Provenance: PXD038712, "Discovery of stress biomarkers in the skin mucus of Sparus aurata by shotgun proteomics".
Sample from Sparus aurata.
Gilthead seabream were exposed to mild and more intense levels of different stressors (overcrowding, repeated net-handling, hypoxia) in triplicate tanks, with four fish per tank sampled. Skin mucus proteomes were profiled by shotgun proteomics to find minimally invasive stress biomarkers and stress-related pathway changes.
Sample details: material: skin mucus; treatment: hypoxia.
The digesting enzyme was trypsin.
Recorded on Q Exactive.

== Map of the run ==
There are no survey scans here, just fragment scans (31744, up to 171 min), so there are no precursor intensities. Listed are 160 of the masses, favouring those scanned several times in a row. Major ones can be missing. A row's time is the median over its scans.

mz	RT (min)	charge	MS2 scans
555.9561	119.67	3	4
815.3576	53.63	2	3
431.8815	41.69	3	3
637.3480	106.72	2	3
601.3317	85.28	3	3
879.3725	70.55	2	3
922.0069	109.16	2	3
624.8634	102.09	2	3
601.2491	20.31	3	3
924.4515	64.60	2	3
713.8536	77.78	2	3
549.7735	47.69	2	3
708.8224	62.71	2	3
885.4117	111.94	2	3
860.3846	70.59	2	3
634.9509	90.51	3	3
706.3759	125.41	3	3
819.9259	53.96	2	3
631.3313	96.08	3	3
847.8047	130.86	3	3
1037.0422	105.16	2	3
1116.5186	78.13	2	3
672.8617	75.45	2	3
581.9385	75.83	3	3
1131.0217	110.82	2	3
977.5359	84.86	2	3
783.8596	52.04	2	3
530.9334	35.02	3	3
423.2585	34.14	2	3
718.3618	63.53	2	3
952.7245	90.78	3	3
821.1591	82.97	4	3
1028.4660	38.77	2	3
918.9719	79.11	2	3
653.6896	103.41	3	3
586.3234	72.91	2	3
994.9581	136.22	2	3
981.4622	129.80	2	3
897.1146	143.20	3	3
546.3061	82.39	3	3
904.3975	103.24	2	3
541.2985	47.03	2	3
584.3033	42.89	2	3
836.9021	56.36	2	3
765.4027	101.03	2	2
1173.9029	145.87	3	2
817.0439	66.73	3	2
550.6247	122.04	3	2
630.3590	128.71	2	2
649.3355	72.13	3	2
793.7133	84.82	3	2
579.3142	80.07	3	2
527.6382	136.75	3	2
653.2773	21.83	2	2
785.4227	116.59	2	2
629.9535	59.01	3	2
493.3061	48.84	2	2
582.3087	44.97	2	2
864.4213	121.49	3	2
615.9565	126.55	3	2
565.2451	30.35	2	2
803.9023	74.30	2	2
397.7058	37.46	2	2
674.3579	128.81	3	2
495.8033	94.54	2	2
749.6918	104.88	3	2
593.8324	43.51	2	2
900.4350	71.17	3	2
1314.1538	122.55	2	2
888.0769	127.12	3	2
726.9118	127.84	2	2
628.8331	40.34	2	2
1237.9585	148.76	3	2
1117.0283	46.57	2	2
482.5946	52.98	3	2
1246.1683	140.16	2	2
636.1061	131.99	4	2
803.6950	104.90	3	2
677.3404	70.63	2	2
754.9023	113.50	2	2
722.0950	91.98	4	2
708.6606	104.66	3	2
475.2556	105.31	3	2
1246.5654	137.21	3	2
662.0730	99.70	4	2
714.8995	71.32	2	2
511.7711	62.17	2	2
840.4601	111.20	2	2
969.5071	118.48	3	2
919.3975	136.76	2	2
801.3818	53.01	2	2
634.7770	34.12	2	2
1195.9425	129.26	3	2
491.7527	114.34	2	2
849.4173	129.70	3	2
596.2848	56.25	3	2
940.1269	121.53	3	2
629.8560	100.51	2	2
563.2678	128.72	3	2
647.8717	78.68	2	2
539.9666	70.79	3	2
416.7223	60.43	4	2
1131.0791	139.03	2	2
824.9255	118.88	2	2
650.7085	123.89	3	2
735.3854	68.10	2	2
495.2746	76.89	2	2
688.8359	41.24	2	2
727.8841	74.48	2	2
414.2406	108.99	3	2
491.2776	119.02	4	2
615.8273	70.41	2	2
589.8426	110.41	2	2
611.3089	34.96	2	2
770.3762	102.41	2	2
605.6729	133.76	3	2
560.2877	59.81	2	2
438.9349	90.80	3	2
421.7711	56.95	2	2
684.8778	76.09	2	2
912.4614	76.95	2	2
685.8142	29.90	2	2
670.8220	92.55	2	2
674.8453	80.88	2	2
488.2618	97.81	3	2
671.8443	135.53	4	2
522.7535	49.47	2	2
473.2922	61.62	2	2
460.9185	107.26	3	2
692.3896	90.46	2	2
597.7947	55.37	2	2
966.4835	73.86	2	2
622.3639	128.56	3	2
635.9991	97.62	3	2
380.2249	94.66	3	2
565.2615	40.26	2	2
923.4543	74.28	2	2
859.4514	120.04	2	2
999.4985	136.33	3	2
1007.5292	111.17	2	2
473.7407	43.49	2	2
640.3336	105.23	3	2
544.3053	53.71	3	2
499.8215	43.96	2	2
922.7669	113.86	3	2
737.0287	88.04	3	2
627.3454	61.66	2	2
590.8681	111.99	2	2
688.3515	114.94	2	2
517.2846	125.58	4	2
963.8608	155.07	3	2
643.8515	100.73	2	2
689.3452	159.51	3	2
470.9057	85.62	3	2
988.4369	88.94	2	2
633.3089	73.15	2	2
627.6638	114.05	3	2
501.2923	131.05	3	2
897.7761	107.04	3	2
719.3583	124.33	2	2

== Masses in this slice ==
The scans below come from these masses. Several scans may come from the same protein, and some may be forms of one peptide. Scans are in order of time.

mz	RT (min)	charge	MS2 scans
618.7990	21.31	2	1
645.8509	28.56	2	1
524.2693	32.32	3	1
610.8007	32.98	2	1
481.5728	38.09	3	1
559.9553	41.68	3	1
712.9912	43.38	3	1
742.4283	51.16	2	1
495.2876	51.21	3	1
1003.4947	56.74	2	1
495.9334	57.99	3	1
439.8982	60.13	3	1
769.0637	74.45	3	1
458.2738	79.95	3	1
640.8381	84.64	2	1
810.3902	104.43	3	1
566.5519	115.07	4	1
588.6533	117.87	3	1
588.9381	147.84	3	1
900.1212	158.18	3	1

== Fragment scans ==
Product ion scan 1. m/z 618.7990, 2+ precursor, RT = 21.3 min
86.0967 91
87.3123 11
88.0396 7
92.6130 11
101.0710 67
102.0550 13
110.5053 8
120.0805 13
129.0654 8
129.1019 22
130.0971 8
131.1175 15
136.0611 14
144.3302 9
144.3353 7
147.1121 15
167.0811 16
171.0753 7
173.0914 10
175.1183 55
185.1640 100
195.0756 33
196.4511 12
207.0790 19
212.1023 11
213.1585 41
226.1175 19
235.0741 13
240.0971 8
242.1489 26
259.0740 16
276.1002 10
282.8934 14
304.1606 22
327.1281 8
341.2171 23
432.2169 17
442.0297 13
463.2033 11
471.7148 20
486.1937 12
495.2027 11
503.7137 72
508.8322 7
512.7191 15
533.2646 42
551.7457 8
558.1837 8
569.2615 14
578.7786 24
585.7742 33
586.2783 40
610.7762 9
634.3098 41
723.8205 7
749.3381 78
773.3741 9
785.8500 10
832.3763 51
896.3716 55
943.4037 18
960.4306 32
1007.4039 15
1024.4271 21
Peptide matches:
1. VLQM[Oxidation]DTTQER: 0.99
From: Crystallin beta-gamma domain containing 1a (crybg1a, A0A671W128)
Peak labels: {"86.0967": "Imm-L/I", "88.0396": "Imm-D", "101.0710": "Imm-Q", "102.0550": "Imm-E", "175.1183": "y1", "185.1640": "a2", "213.1585": "b2", "242.1489": "int(LQ)", "276.1002": "int(QM[Oxidation])", "304.1606": "y2", "341.2171": "b3", "432.2169": "y3", "503.7137": "y8-H2O 2+", "512.7191": "y8 2+", "533.2646": "y4", "569.2615": "y9 2+", "634.3098": "y5", "749.3381": "y6", "832.3763": "y7-CH4SO", "896.3716": "y7", "960.4306": "y8-CH4SO", "1007.4039": "y8-NH3", "1024.4271": "y8"}

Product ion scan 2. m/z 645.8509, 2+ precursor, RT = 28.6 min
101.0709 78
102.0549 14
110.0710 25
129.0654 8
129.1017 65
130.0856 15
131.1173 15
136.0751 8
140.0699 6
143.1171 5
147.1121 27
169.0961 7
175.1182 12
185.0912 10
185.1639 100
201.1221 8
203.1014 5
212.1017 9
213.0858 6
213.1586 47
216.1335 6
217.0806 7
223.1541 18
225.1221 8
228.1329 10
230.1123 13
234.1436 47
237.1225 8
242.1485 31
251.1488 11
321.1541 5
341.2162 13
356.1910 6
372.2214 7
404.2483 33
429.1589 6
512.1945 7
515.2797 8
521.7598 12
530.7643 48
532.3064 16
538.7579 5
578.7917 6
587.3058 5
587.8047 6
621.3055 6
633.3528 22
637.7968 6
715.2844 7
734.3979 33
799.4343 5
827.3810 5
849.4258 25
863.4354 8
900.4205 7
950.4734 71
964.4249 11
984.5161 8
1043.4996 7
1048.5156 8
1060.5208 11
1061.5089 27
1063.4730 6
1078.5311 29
Peptide matches:
1. VLQTDTTQGISK: 0.99
From: Crystallin beta-gamma domain containing 1a (crybg1a, A0A671W128)
Peak labels: {"101.0709": "Imm-Q", "129.1017": "y1-H2O", "130.0856": "y1-NH3", "147.1121": "y1", "185.0912": "int(TT-H2O)", "185.1639": "a2", "201.1221": "int(IS)", "203.1014": "int(TT)", "212.1017": "int(QT-H2O)", "213.1586": "b2", "216.1335": "y2-H2O", "217.0806": "int(TD)", "230.1123": "int(QT)", "234.1436": "y2", "242.1485": "int(LQ)", "341.2162": "b3", "404.2483": "y4", "515.2797": "y5-NH3", "530.7643": "y10-H2O 2+", "532.3064": "y5", "587.3058": "y11-H2O 2+", "587.8047": "y11-H2O 2+ M+1", "633.3528": "y6", "734.3979": "y7", "849.4258": "y8", "950.4734": "y9", "1060.5208": "y10-H2O", "1061.5089": "y10-NH3", "1078.5311": "y10"}

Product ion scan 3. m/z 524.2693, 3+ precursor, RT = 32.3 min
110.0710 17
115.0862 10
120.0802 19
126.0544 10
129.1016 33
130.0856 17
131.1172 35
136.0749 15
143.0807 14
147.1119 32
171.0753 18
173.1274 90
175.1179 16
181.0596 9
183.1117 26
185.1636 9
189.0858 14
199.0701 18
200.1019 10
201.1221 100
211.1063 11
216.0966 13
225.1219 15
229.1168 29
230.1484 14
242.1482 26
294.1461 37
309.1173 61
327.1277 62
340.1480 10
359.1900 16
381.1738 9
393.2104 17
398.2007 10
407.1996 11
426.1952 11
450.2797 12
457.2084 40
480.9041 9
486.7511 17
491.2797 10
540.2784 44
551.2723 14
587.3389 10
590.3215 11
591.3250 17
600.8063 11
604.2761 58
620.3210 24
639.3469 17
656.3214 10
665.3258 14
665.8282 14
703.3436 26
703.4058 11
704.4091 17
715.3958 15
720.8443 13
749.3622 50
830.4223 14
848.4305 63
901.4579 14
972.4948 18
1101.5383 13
Peptide matches:
1. LQEVEAADQHFRK: 0.99
From: Sorting nexin-1 (SNX1, A0A671VPE9)
Peak labels: {"110.0710": "Imm-H", "120.0802": "Imm-F", "129.1016": "y1-H2O", "130.0856": "y1-NH3", "147.1119": "y1", "225.1219": "b2-NH3", "242.1482": "b2", "407.1996": "y6-NH3 2+", "450.2797": "y3", "486.7511": "y8 2+", "551.2723": "y9 2+", "587.3389": "y4", "600.8063": "y10 2+", "656.3214": "y11-H2O 2+", "665.3258": "y11 2+", "665.8282": "y11 2+ M+1", "715.3958": "y5", "720.8443": "y12-NH3 2+", "830.4223": "y6", "901.4579": "y7", "972.4948": "y8", "1101.5383": "y9"}
Probable co-eluting peptide: SLVEESTGVK [z=2] - b2 201.1221, y5 491.2797, y6 620.3210, y7 749.3622, y8 848.4305

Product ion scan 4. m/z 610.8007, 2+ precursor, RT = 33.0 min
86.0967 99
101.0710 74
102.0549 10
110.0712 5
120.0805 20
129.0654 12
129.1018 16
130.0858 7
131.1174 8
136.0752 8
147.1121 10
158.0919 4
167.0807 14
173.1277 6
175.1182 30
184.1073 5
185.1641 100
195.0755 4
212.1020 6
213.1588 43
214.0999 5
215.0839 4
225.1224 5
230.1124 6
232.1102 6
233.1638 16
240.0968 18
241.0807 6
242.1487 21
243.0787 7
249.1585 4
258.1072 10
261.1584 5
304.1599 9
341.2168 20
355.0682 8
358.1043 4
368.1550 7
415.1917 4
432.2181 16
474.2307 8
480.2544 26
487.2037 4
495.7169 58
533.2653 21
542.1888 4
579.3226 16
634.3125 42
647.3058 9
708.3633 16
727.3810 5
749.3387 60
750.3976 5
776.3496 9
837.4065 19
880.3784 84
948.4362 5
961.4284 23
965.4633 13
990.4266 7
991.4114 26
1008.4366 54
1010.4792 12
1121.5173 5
Compared with scan 1, this peptide measures about 16.00 Da lighter. Recurring here: that scan's b2, b3, y1, y2, y3, y4, y5 and y6. Shifted by that mass: scan 1's y7 to 880.3784, y8 to 1008.4366.
Peptide matches:
1. VLQMDTTQER: 0.99
From: Crystallin beta-gamma domain containing 1a (crybg1a, A0A671W128)
Peak labels: {"86.0967": "Imm-L/I", "101.0710": "Imm-Q", "102.0549": "Imm-E", "158.0919": "y1-NH3", "175.1182": "y1", "185.1641": "a2", "212.1020": "int(TQ-H2O)", "213.1588": "b2", "230.1124": "int(TQ)", "240.0968": "int(QE-H2O)", "242.1487": "int(LQ)", "258.1072": "int(QE)", "304.1599": "y2", "341.2168": "b3", "415.1917": "y3-NH3", "432.2181": "y3", "495.7169": "y8-H2O 2+", "533.2653": "y4", "634.3125": "y5", "749.3387": "y6", "880.3784": "y7", "990.4266": "y8-H2O", "991.4114": "y8-NH3", "1008.4366": "y8", "1121.5173": "y9"}

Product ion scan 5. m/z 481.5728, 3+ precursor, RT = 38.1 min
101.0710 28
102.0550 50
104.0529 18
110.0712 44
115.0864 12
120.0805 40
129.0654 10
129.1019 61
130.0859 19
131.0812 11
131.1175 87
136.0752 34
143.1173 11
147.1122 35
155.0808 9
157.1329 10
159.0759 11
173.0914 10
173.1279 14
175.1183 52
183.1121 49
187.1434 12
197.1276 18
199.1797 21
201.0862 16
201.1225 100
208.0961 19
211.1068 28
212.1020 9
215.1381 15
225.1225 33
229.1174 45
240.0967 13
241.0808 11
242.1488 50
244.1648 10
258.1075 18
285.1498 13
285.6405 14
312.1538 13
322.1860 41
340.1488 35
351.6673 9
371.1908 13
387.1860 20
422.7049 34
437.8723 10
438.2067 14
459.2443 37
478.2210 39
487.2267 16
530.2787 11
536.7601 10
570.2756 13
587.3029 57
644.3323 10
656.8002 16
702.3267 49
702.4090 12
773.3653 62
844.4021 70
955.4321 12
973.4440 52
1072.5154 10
Compared with scan 3, the neutral mass is about 128.09 Da lighter. The peaks in common include that scan's b2. Moved by the same mass: that scan's y3 to 322.1860 (y2 here), y4 to 459.2443 (y3 here), y5 to 587.3029 (y4 here), y6 to 702.3267 (y5 here), y7 to 773.3653 (y6 here).
Peptide matches:
1. LQEVEAADQHFR: 0.99
From: Sorting nexin-1 (SNX1, A0A671VPE9)
Peak labels: {"101.0710": "Imm-Q", "102.0550": "Imm-E", "110.0712": "Imm-H", "120.0805": "Imm-F", "173.0914": "int(EA-CO)", "175.1183": "y1", "201.0862": "int(EA)", "201.1225": "int(EV-CO)", "211.1068": "int(EV-H2O)", "225.1225": "b2-NH3", "229.1174": "int(EV)", "240.0967": "int(QE-H2O)", "242.1488": "b2", "258.1075": "int(QE)", "285.6405": "y4-NH3 2+", "322.1860": "y2", "351.6673": "y5 2+", "371.1908": "b3", "387.1860": "y6 2+", "422.7049": "y7 2+", "459.2443": "y3", "478.2210": "y8-H2O 2+", "487.2267": "y8 2+", "536.7601": "y9 2+", "570.2756": "y4-NH3", "587.3029": "y4", "656.8002": "y11-NH3 2+", "702.3267": "y5", "773.3653": "y6", "844.4021": "y7", "955.4321": "y8-H2O", "973.4440": "y8", "1072.5154": "y9"}

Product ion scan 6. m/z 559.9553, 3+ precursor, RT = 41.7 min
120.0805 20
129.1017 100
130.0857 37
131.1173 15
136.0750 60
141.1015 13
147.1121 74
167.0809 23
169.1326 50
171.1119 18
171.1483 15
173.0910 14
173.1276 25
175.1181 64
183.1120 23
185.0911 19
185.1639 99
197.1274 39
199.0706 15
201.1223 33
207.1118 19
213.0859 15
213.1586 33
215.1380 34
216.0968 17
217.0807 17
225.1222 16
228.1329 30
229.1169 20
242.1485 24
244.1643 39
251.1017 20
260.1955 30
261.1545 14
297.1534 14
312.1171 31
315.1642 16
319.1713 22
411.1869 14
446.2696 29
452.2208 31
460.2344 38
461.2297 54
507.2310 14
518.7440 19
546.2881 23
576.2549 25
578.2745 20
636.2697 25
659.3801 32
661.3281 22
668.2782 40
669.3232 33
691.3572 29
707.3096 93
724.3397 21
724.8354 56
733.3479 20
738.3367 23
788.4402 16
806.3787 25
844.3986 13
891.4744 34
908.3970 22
Peptide matches:
1. VLQMDTTQERSEIK: 0.90
From: Crystallin beta-gamma domain containing 1a (crybg1a, A0A671W128)
Peak labels: {"129.1017": "y1-H2O", "130.0857": "y1-NH3", "147.1121": "y1", "185.1639": "a2", "213.1586": "b2", "260.1955": "y2", "546.2881": "y9 2+", "669.3232": "y11 2+", "724.3397": "y12-H2O 2+", "724.8354": "y12-NH3 2+", "733.3479": "y12 2+"}
Probable co-eluting peptide: LNSLLTSENK [z=2] - b2 228.1329, y2 261.1545, b3 315.1642, y5 578.2745, y6 691.3572, y8 891.4744

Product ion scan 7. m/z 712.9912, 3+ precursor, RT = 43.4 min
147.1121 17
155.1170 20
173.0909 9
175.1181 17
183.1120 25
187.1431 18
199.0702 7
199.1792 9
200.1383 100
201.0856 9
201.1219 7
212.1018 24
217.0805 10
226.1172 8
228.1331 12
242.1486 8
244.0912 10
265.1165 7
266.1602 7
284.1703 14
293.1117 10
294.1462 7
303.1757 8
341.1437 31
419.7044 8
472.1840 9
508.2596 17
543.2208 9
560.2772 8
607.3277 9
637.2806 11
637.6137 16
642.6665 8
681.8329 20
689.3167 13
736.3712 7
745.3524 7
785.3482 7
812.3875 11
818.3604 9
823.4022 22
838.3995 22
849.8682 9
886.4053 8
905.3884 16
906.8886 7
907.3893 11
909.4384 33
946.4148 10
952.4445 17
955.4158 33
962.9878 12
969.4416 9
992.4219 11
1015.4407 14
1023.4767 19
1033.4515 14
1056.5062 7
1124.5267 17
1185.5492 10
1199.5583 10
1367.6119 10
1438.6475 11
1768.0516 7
Peptide matches:
1. NLPNEMANETAESEVSHHK: 0.99
From: Crystallin beta-gamma domain containing 1a (crybg1a, A0A671W128)
Peak labels: {"147.1121": "y1", "200.1383": "a2", "228.1331": "b2", "266.1602": "y2-H2O", "284.1703": "y2", "341.1437": "int(PNE)", "472.1840": "int(PNEM)", "508.2596": "y4", "543.2208": "int(PNEMA)", "607.3277": "y5", "637.2806": "y17 3+", "637.6137": "y17 3+ M+1", "736.3712": "y6", "785.3482": "y14 2+", "823.4022": "y7", "849.8682": "y15 2+", "906.8886": "y16 2+", "907.3893": "y16 2+ M+1", "946.4148": "y17-H2O 2+", "952.4445": "y8", "955.4158": "y17 2+", "1023.4767": "y9", "1124.5267": "y10", "1367.6119": "y12", "1438.6475": "y13"}

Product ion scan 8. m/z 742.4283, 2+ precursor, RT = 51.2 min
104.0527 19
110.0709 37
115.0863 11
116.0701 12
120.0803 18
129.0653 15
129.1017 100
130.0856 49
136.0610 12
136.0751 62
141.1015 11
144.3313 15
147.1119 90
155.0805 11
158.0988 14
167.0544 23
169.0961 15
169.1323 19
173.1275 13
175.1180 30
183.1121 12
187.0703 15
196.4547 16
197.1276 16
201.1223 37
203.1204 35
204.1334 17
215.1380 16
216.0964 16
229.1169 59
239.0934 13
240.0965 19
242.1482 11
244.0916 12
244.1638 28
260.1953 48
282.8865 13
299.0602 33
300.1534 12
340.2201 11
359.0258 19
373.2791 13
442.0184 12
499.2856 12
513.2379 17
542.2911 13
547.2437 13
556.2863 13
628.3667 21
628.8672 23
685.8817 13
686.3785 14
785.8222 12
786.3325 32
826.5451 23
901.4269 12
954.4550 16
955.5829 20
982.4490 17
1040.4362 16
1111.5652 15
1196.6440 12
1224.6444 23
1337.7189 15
Peptide matches:
1. IDATQESRPIILK: 0.99
From: Crystallin beta-gamma domain containing 1a (crybg1a, A0A671W128)
Peak labels: {"129.1017": "y1-H2O", "130.0856": "y1-NH3", "147.1119": "y1", "201.1223": "a2", "229.1169": "b2", "260.1953": "y2", "300.1534": "b3", "373.2791": "y3", "556.2863": "b10 2+", "628.3667": "y11 2+", "628.8672": "y11 2+ M+1", "685.8817": "y12 2+", "686.3785": "y12 2+ M+1", "826.5451": "y7", "901.4269": "b8", "955.5829": "y8", "1111.5652": "b10", "1224.6444": "b11", "1337.7189": "b12"}

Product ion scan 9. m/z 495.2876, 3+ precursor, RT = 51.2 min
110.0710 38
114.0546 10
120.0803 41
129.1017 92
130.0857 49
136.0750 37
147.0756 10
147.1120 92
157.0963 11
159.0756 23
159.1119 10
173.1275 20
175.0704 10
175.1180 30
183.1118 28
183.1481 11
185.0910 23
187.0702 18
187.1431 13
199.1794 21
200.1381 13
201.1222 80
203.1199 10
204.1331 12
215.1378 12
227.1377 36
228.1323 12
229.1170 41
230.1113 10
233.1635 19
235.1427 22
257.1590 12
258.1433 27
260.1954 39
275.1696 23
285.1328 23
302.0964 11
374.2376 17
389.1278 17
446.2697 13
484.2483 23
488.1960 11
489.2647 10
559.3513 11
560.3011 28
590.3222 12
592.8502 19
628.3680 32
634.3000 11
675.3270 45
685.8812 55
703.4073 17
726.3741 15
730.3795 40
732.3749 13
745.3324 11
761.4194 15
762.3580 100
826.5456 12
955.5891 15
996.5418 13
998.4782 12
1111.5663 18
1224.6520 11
The same neutral mass as scan 8, at another charge and at about the same time. Shared peaks include scan 8's b10, b11, y1, y2, y7, y8, y11 2+ and y12 2+.
Peptide matches:
1. IDATQESRPIILK: 0.99
From: Crystallin beta-gamma domain containing 1a (crybg1a, A0A671W128)
Peak labels: {"129.1017": "y1-H2O", "130.0857": "y1-NH3", "147.1120": "y1", "187.1431": "y3 2+", "201.1222": "a2", "229.1170": "b2", "260.1954": "y2", "592.8502": "y10 2+", "628.3680": "y11 2+", "685.8812": "y12 2+", "745.3324": "b7", "826.5456": "y7", "955.5891": "y8", "998.4782": "b9", "1111.5663": "b10", "1224.6520": "b11"}

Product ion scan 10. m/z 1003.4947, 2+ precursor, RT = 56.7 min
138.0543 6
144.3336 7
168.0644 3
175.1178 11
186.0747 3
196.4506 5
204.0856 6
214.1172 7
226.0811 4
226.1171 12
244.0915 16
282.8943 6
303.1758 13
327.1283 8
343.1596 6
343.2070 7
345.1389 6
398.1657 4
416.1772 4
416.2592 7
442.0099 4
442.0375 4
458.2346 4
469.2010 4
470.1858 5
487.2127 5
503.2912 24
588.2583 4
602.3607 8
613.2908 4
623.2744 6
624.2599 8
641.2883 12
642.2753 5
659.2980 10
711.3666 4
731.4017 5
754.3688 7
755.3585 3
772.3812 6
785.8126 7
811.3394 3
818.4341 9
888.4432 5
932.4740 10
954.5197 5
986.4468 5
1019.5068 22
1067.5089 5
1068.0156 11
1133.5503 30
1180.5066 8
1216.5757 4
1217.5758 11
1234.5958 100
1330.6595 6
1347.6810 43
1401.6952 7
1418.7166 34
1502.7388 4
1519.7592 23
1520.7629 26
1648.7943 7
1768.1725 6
Peptide matches:
1. GSVNETAITNSNSEVSIQR: 0.99
From: Crystallin beta-gamma domain containing 1a (crybg1a, A0A671W128)
Peak labels: {"175.1178": "y1", "214.1172": "int(VN)", "226.0811": "int(NE-H2O)", "226.1171": "b3-H2O", "244.0915": "int(NE)", "303.1758": "y2", "327.1283": "int(NET-H2O)", "343.1596": "int(VNE)", "345.1389": "int(NET)", "416.1772": "int(NETA)", "416.2592": "y3", "469.2010": "b5-H2O", "470.1858": "b5-NH3", "487.2127": "b5", "503.2912": "y4", "588.2583": "b6", "602.3607": "y5", "641.2883": "b7-H2O", "642.2753": "b7-NH3", "659.2980": "b7", "731.4017": "y6", "754.3688": "b8-H2O", "755.3585": "b8-NH3", "772.3812": "b8", "818.4341": "y7", "932.4740": "y8", "1019.5068": "y9", "1133.5503": "y10", "1216.5757": "y11-H2O", "1217.5758": "y11-NH3", "1234.5958": "y11", "1330.6595": "y12-NH3", "1347.6810": "y12", "1401.6952": "y13-NH3", "1418.7166": "y13", "1502.7388": "y14-NH3", "1519.7592": "y14", "1520.7629": "y14 M+1", "1648.7943": "y15"}

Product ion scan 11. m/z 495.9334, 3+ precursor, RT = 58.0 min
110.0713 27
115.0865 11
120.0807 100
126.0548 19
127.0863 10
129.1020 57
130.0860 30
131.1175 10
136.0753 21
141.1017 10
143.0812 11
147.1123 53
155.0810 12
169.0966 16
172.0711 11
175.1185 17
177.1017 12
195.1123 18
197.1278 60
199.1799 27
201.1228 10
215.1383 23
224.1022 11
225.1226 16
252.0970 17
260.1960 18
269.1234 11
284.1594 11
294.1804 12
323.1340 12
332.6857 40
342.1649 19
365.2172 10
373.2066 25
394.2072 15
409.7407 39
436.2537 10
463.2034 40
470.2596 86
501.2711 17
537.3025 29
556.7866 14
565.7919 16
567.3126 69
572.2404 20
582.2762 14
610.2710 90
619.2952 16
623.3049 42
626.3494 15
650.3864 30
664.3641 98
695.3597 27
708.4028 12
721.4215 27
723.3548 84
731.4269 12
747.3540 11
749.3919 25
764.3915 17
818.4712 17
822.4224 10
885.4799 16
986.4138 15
Peptide matches:
1. HGPNGFIVPPPPEK: 0.99
From: Sorting nexin-1 (SNX1, A0A671VPE9)
Peak labels: {"110.0713": "Imm-H", "120.0807": "Imm-F", "127.0863": "int(GP-CO)", "129.1020": "y1-H2O", "130.0860": "y1-NH3", "147.1123": "y1", "155.0810": "int(GP)", "172.0711": "int(NG)", "195.1123": "int(PP)", "197.1278": "int(VP)", "269.1234": "int(GPN)", "284.1594": "y5 2+", "294.1804": "int(VPP)", "332.6857": "y6 2+", "373.2066": "y3", "463.2034": "b5", "470.2596": "y4", "567.3126": "y5", "582.2762": "a6", "610.2710": "b6", "664.3641": "y6", "695.3597": "a7", "723.3548": "b7", "822.4224": "b8"}

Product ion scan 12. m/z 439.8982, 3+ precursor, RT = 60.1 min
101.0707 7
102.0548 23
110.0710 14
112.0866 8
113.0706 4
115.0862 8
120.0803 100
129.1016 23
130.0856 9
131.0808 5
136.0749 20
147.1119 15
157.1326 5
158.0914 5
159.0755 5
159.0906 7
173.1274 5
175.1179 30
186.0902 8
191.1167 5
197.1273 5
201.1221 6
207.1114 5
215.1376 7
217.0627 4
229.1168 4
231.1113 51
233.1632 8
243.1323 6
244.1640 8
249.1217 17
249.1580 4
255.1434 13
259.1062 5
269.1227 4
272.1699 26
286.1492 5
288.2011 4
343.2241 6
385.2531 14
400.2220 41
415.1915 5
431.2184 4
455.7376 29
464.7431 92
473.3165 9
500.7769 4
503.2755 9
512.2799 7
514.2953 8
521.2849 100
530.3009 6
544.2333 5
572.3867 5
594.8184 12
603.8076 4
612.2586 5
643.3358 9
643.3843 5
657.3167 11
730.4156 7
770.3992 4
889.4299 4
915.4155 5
Peptide matches:
1. EFLEREELPR: 0.99
From: Sorting nexin-1 (SNX1, A0A671VPE9)
Peak labels: {"102.0548": "a1", "112.0866": "Imm-R-NH3", "120.0803": "Imm-F", "158.0914": "y1-NH3", "175.1179": "y1", "215.1376": "int(LE-CO)", "243.1323": "int(LE)", "249.1217": "a2", "255.1434": "y2-NH3", "259.1062": "b2-H2O", "272.1699": "y2", "286.1492": "int(ER)", "385.2531": "y3", "400.2220": "y6 2+", "415.1915": "int(ERE)", "455.7376": "y7-H2O 2+", "464.7431": "y7 2+", "512.2799": "y8-H2O 2+", "514.2953": "y4", "521.2849": "y8 2+", "544.2333": "int(EREE)", "594.8184": "y9 2+", "643.3358": "y5", "915.4155": "b7-H2O"}

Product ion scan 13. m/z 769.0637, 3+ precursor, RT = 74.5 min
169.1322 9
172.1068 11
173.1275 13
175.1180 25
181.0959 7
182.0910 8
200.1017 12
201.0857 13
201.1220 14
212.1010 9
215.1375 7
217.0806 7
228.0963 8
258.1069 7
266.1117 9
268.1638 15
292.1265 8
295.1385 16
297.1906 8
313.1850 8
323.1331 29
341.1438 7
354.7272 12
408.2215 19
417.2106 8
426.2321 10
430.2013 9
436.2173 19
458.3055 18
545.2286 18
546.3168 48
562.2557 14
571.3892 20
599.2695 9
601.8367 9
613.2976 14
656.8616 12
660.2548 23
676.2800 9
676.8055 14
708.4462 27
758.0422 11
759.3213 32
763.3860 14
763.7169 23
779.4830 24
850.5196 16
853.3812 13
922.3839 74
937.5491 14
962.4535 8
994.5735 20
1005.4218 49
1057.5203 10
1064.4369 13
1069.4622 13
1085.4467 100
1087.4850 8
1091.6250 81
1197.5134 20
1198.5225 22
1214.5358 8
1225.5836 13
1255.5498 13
Peptide matches:
1. QAIEHYQSEQPGSAAHLALVR: 0.99
From: Signal recognition particle subunit SRP72 (SRP72, A0A671UWD8)
Peak labels: {"172.1068": "a2", "175.1180": "y1", "182.0910": "b2-H2O", "200.1017": "b2", "313.1850": "b3", "354.7272": "y6 2+", "458.3055": "y4", "546.3168": "y11 2+", "562.2557": "b5-NH3", "571.3892": "y5", "601.8367": "y12-NH3 2+", "708.4462": "y6", "763.3860": "prec-NH3 3+", "763.7169": "prec-NH3 3+ M+1", "779.4830": "y7", "850.5196": "y8", "853.3812": "b7-NH3", "937.5491": "y9", "994.5735": "y10", "1057.5203": "b20-NH3 2+", "1091.6250": "y11", "1197.5134": "b10-NH3", "1198.5225": "b10-NH3 M+1", "1214.5358": "b10"}

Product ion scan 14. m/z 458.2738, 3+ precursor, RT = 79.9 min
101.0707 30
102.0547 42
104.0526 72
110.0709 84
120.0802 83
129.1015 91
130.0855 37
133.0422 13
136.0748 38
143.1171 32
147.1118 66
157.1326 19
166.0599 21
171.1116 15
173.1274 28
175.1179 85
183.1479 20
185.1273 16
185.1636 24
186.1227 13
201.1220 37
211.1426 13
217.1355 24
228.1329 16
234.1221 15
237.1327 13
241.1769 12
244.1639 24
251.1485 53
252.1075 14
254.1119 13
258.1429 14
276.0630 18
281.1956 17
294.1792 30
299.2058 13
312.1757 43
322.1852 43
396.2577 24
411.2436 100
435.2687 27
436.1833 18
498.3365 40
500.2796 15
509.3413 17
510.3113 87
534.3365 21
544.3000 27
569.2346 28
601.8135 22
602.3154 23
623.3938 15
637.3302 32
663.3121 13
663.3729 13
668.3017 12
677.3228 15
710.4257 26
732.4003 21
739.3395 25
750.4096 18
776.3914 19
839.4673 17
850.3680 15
Peptide matches:
1. LHALVESLVVHR: 0.99
From: Sorting nexin-1 (SNX1, A0A671VPE9)
Peak labels: {"102.0547": "Imm-E", "110.0709": "Imm-H", "175.1179": "y1", "251.1485": "b2", "312.1757": "y2", "322.1852": "b3", "411.2436": "y3", "435.2687": "b4", "510.3113": "y4", "534.3365": "b5", "623.3938": "y5", "663.3729": "b6", "710.4257": "y6", "732.4003": "b7-H2O", "750.4096": "b7", "839.4673": "y7"}
Probable co-eluting peptide: GKLPIQAVC[Carbamidomethyl]DFK [z=3] - y1 147.1118, b2 186.1227, y2 294.1792, b3 299.2058, b4 396.2577, b5 509.3413, y4 569.2346, y5 668.3017, y6 739.3395

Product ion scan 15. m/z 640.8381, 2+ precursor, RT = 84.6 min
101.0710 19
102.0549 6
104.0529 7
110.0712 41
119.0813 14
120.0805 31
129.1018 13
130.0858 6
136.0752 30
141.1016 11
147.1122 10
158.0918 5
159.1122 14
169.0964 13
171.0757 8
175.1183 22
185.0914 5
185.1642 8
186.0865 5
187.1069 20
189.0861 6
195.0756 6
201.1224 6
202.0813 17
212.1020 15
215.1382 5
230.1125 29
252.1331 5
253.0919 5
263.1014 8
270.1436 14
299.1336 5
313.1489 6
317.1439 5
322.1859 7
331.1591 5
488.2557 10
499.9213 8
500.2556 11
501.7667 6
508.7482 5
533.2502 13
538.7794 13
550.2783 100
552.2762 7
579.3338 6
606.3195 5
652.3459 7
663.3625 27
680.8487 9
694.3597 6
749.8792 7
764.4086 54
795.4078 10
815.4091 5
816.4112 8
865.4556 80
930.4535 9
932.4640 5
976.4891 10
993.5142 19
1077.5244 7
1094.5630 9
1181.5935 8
Peptide matches:
1. VSTQTTLPMFR: 0.99
From: Sorting nexin-1 (SNX1, A0A671VPE9)
Peak labels: {"101.0710": "Imm-Q", "104.0529": "Imm-M", "120.0805": "Imm-F", "158.0918": "y1-NH3", "159.1122": "a2", "169.0964": "b2-H2O", "171.0757": "int(ST-H2O)", "175.1183": "y1", "187.1069": "b2", "189.0861": "int(ST)", "212.1020": "int(TQ-H2O)", "215.1382": "int(TL)", "230.1125": "int(TQ)", "270.1436": "b3-H2O", "299.1336": "int(STQ-H2O)", "313.1489": "int(TQT-H2O)", "317.1439": "int(STQ)", "322.1859": "y2", "331.1591": "int(TQT)", "488.2557": "y8-H2O 2+", "533.2502": "y4-NH3", "538.7794": "y9-H2O 2+", "550.2783": "y4", "663.3625": "y5", "764.4086": "y6", "865.4556": "y7", "976.4891": "y8-NH3", "993.5142": "y8", "1094.5630": "y9", "1181.5935": "y10"}

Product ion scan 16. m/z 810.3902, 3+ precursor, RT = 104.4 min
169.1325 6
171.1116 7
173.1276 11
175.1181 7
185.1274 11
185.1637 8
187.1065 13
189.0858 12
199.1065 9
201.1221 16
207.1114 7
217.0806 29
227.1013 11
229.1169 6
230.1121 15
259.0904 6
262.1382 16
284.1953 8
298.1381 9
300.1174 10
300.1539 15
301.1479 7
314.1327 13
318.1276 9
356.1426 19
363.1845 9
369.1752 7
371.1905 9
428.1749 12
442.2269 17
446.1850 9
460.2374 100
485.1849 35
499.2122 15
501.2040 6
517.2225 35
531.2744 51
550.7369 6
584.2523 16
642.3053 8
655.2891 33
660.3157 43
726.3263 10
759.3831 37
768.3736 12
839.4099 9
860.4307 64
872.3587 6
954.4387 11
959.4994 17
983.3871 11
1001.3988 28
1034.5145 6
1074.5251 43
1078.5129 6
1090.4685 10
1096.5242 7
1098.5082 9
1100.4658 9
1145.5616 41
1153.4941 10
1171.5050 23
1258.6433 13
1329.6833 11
Peptide matches:
1. SETQAPEEEVAIADVTVEAPTDK: 0.99
From: Sorting nexin-1 (SNX1, A0A671VPE9)
Peak labels: {"171.1116": "int(VA)", "173.1276": "int(VT-CO)", "185.1274": "int(AI)", "189.0858": "a2", "199.1065": "int(PT)", "201.1221": "int(VT)", "217.0806": "b2", "227.1013": "int(PE)", "229.1169": "int(EV)", "230.1121": "int(TQ)", "259.0904": "int(EE)", "262.1382": "y2", "284.1953": "int(VAI)", "298.1381": "int(APE)", "300.1174": "b3-H2O", "300.1539": "int(EVA)", "301.1479": "int(TQA)", "314.1327": "int(PTD)", "318.1276": "b3", "356.1426": "int(PEE)", "363.1845": "y3", "371.1905": "y7-H2O 2+", "428.1749": "b4-H2O", "442.2269": "y4-H2O", "446.1850": "b4", "460.2374": "y4", "485.1849": "int(PEEE)", "499.2122": "b5-H2O", "517.2225": "b5", "531.2744": "y5", "584.2523": "int(PEEEV)", "642.3053": "y6-H2O", "655.2891": "int(PEEEVA)", "660.3157": "y6", "759.3831": "y7", "860.4307": "y8", "872.3587": "b8", "959.4994": "y9", "983.3871": "b9-H2O", "1001.3988": "b9", "1074.5251": "y10", "1100.4658": "b10", "1145.5616": "y11", "1153.4941": "b11-H2O", "1171.5050": "b11", "1258.6433": "y12", "1329.6833": "y13"}

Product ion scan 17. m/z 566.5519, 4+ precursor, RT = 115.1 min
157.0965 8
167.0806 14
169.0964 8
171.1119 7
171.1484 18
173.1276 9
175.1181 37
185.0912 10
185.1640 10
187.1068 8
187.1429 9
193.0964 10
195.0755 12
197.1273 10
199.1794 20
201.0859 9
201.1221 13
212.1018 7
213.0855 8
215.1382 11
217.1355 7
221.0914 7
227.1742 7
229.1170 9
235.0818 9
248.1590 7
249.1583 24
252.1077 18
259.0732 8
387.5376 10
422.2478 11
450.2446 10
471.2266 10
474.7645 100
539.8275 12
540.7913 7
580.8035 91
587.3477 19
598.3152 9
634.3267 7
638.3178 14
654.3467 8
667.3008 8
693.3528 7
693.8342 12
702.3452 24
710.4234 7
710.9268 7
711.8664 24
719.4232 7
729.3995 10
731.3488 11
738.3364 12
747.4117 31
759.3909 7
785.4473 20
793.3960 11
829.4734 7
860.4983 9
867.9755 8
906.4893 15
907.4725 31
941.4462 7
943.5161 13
Peptide matches:
1. VVNHPSLIQDPDVREFLER: 0.99
From: Sorting nexin-1 (SNX1, A0A671VPE9)
Peak labels: {"157.0965": "int(PS-CO)", "167.0806": "int(PS-H2O)", "171.1484": "a2", "173.1276": "int(SL-CO)", "175.1181": "y1", "185.0912": "int(PS)", "199.1794": "int(LI-CO)", "201.1221": "int(SL)", "213.0855": "int(DP)", "227.1742": "int(LI)", "252.1077": "int(NH)", "387.5376": "y9 3+", "422.2478": "a4", "450.2446": "b4", "474.7645": "y7 2+", "580.8035": "y9 2+", "634.3267": "b6", "638.3178": "y10 2+", "654.3467": "int(PSLIQD)", "693.3528": "y5", "693.8342": "y11-NH3 2+", "702.3452": "y11 2+", "729.3995": "b7-H2O", "747.4117": "b7", "860.4983": "b8", "907.4725": "y15 2+"}

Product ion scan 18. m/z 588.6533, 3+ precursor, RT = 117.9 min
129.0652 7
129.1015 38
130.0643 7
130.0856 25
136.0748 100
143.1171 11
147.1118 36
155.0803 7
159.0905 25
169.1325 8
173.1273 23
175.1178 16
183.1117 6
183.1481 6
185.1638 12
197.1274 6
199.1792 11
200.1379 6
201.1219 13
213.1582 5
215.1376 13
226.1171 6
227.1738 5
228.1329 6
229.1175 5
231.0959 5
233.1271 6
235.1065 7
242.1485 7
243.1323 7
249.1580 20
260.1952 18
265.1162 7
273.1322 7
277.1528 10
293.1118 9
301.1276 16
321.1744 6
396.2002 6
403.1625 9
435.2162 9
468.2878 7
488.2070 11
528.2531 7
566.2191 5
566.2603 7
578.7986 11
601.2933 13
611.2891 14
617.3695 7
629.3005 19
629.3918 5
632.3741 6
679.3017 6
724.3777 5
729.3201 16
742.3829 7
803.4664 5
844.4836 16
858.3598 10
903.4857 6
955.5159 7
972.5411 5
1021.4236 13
Peptide matches:
1. YLEC[Carbamidomethyl]LLQSQQQLIK: 0.90
From: Sorting nexin-1 (SNX1, A0A671VPE9)
Peak labels: {"129.1015": "y1-H2O", "130.0856": "y1-NH3", "136.0748": "Imm-Y", "147.1118": "y1", "249.1580": "a2", "260.1952": "y2", "277.1528": "b2", "403.1625": "int(LEC[Carbamidomethyl])", "566.2191": "b4", "629.3918": "y5", "679.3017": "b5", "844.4836": "y7", "955.5159": "y8-NH3", "972.5411": "y8"}

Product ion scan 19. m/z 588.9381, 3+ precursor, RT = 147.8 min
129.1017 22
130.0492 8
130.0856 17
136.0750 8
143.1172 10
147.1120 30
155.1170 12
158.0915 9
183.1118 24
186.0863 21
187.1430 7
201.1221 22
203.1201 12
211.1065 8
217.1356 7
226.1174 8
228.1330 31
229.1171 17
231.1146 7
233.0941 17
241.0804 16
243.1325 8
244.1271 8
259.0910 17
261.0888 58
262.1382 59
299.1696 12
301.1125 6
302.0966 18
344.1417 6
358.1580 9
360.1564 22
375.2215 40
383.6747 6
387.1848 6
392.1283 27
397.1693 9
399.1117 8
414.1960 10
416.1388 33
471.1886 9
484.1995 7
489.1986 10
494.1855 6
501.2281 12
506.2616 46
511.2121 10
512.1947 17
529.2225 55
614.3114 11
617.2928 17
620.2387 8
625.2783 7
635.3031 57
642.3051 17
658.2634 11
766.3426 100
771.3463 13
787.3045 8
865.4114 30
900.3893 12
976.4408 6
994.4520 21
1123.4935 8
Peptide matches:
1. INADDIEEVMEMLDK: 0.99
From: Protein S100-A5-like (s100w, A0A671WB74)
Peak labels: {"129.1017": "y1-H2O", "130.0856": "y1-NH3", "147.1120": "y1", "158.0915": "int(NA-CO)", "186.0863": "int(NA)", "201.1221": "int(DI-CO)", "203.1201": "int(VM-CO)", "211.1065": "b2-NH3", "228.1330": "b2", "229.1171": "int(DI)", "231.1146": "int(VM)", "233.0941": "int(ME-CO)", "241.0804": "int(EE-H2O)", "243.1325": "int(IE)", "244.1271": "y2-H2O", "259.0910": "int(EE)", "261.0888": "int(ME)", "262.1382": "y2", "299.1696": "b3", "301.1125": "int(NAD)", "302.0966": "int(ADD)", "344.1417": "int(DDI)", "358.1580": "int(DIE)", "360.1564": "int(EVM)", "375.2215": "y3", "383.6747": "y6 2+", "392.1283": "int(MEM)", "397.1693": "b4-NH3", "414.1960": "b4", "416.1388": "int(NADD)", "489.1986": "int(EEVM)", "501.2281": "a5", "506.2616": "y4", "511.2121": "b5-H2O", "512.1947": "b5-NH3", "529.2225": "b5", "614.3114": "a6", "617.2928": "y5-H2O", "625.2783": "b6-NH3", "635.3031": "y5", "642.3051": "b6", "766.3426": "y6", "771.3463": "b7", "865.4114": "y7", "900.3893": "b8", "976.4408": "y8-H2O", "994.4520": "y8", "1123.4935": "y9"}

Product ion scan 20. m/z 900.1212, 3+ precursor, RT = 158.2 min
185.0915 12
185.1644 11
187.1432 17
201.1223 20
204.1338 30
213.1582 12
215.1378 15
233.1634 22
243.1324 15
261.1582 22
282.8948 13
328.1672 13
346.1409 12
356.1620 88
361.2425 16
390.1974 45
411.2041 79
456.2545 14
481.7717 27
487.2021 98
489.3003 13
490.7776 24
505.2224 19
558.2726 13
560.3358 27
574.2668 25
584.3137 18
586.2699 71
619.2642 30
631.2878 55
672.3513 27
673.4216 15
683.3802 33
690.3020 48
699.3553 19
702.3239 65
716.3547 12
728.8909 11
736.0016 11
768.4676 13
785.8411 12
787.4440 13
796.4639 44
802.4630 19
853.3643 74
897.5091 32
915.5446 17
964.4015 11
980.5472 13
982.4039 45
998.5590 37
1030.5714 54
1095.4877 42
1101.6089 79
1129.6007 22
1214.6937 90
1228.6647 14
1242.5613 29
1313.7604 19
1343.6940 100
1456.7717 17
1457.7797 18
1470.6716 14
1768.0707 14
Peptide matches:
1. ARLDQVITTMVDIFLEYANDGEGK: 0.99
From: Protein S100-A5-like (s100w, A0A671WB74)
Peak labels: {"185.1644": "int(VI-CO)", "187.1432": "int(IT-CO)", "204.1338": "y2", "213.1582": "int(VI)", "215.1378": "int(IT)", "233.1634": "int(IF-CO)", "243.1324": "int(LE)", "261.1582": "int(IF)", "346.1409": "int(MVD)", "390.1974": "y4", "456.2545": "b4", "490.7776": "b9-H2O 2+", "505.2224": "y5", "584.3137": "b5", "619.2642": "y6", "672.3513": "b12 2+", "683.3802": "b6", "690.3020": "y7", "728.8909": "b13 2+", "768.4676": "a7", "796.4639": "b7", "853.3643": "y8", "897.5091": "b8", "964.4015": "y9-H2O", "980.5472": "b9-H2O", "982.4039": "y9", "998.5590": "b9", "1095.4877": "y10", "1101.6089": "a10", "1129.6007": "b10", "1228.6647": "b11", "1242.5613": "y11", "1343.6940": "b12", "1456.7717": "b13", "1457.7797": "b13 M+1", "1470.6716": "y13"}

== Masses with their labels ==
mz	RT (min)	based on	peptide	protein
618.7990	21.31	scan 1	VLQM[Oxidation]DTTQER	crybg1a
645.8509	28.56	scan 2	VLQTDTTQGISK	crybg1a
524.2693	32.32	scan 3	LQEVEAADQHFRK	SNX1
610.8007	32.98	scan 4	VLQMDTTQER	crybg1a
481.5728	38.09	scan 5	LQEVEAADQHFR	SNX1
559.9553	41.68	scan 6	VLQMDTTQERSEIK	crybg1a
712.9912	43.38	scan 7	NLPNEMANETAESEVSHHK	crybg1a
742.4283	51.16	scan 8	IDATQESRPIILK	crybg1a
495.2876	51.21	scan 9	IDATQESRPIILK	crybg1a
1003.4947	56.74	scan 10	GSVNETAITNSNSEVSIQR	crybg1a
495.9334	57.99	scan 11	HGPNGFIVPPPPEK	SNX1
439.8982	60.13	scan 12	EFLEREELPR	SNX1
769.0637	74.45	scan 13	QAIEHYQSEQPGSAAHLALVR	SRP72
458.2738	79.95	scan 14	LHALVESLVVHR	SNX1
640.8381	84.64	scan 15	VSTQTTLPMFR	SNX1
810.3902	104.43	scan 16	SETQAPEEEVAIADVTVEAPTDK	SNX1
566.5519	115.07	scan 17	VVNHPSLIQDPDVREFLER	SNX1
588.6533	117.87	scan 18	YLEC[Carbamidomethyl]LLQSQQQLIK	SNX1
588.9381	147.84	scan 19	INADDIEEVMEMLDK	s100w
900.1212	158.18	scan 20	ARLDQVITTMVDIFLEYANDGEGK	s100w

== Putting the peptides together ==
- Scans 1, 2, 4, 6, 7, 8, 9 and 10: 6 peptides of Crystallin beta-gamma domain containing 1a (crybg1a, A0A671W128). These scans cover residues 544-557, 1287-1299, 1391-1409, 1461-1472 and 1492-1510 of its 2667 residues.
- Scans 3, 5, 11, 12, 14, 15, 16, 17 and 18: 9 peptides of Sorting nexin-1 (SNX1, A0A671VPE9). These scans cover residues 155-177, 456-466, 490-503, 538-561, 602-626 and 785-798 of its 811 residues.
- Scans 19 and 20: 2 peptides of Protein S100-A5-like (s100w, A0A671WB74). These scans cover residues 2-25 and 51-65 of its 110 residues.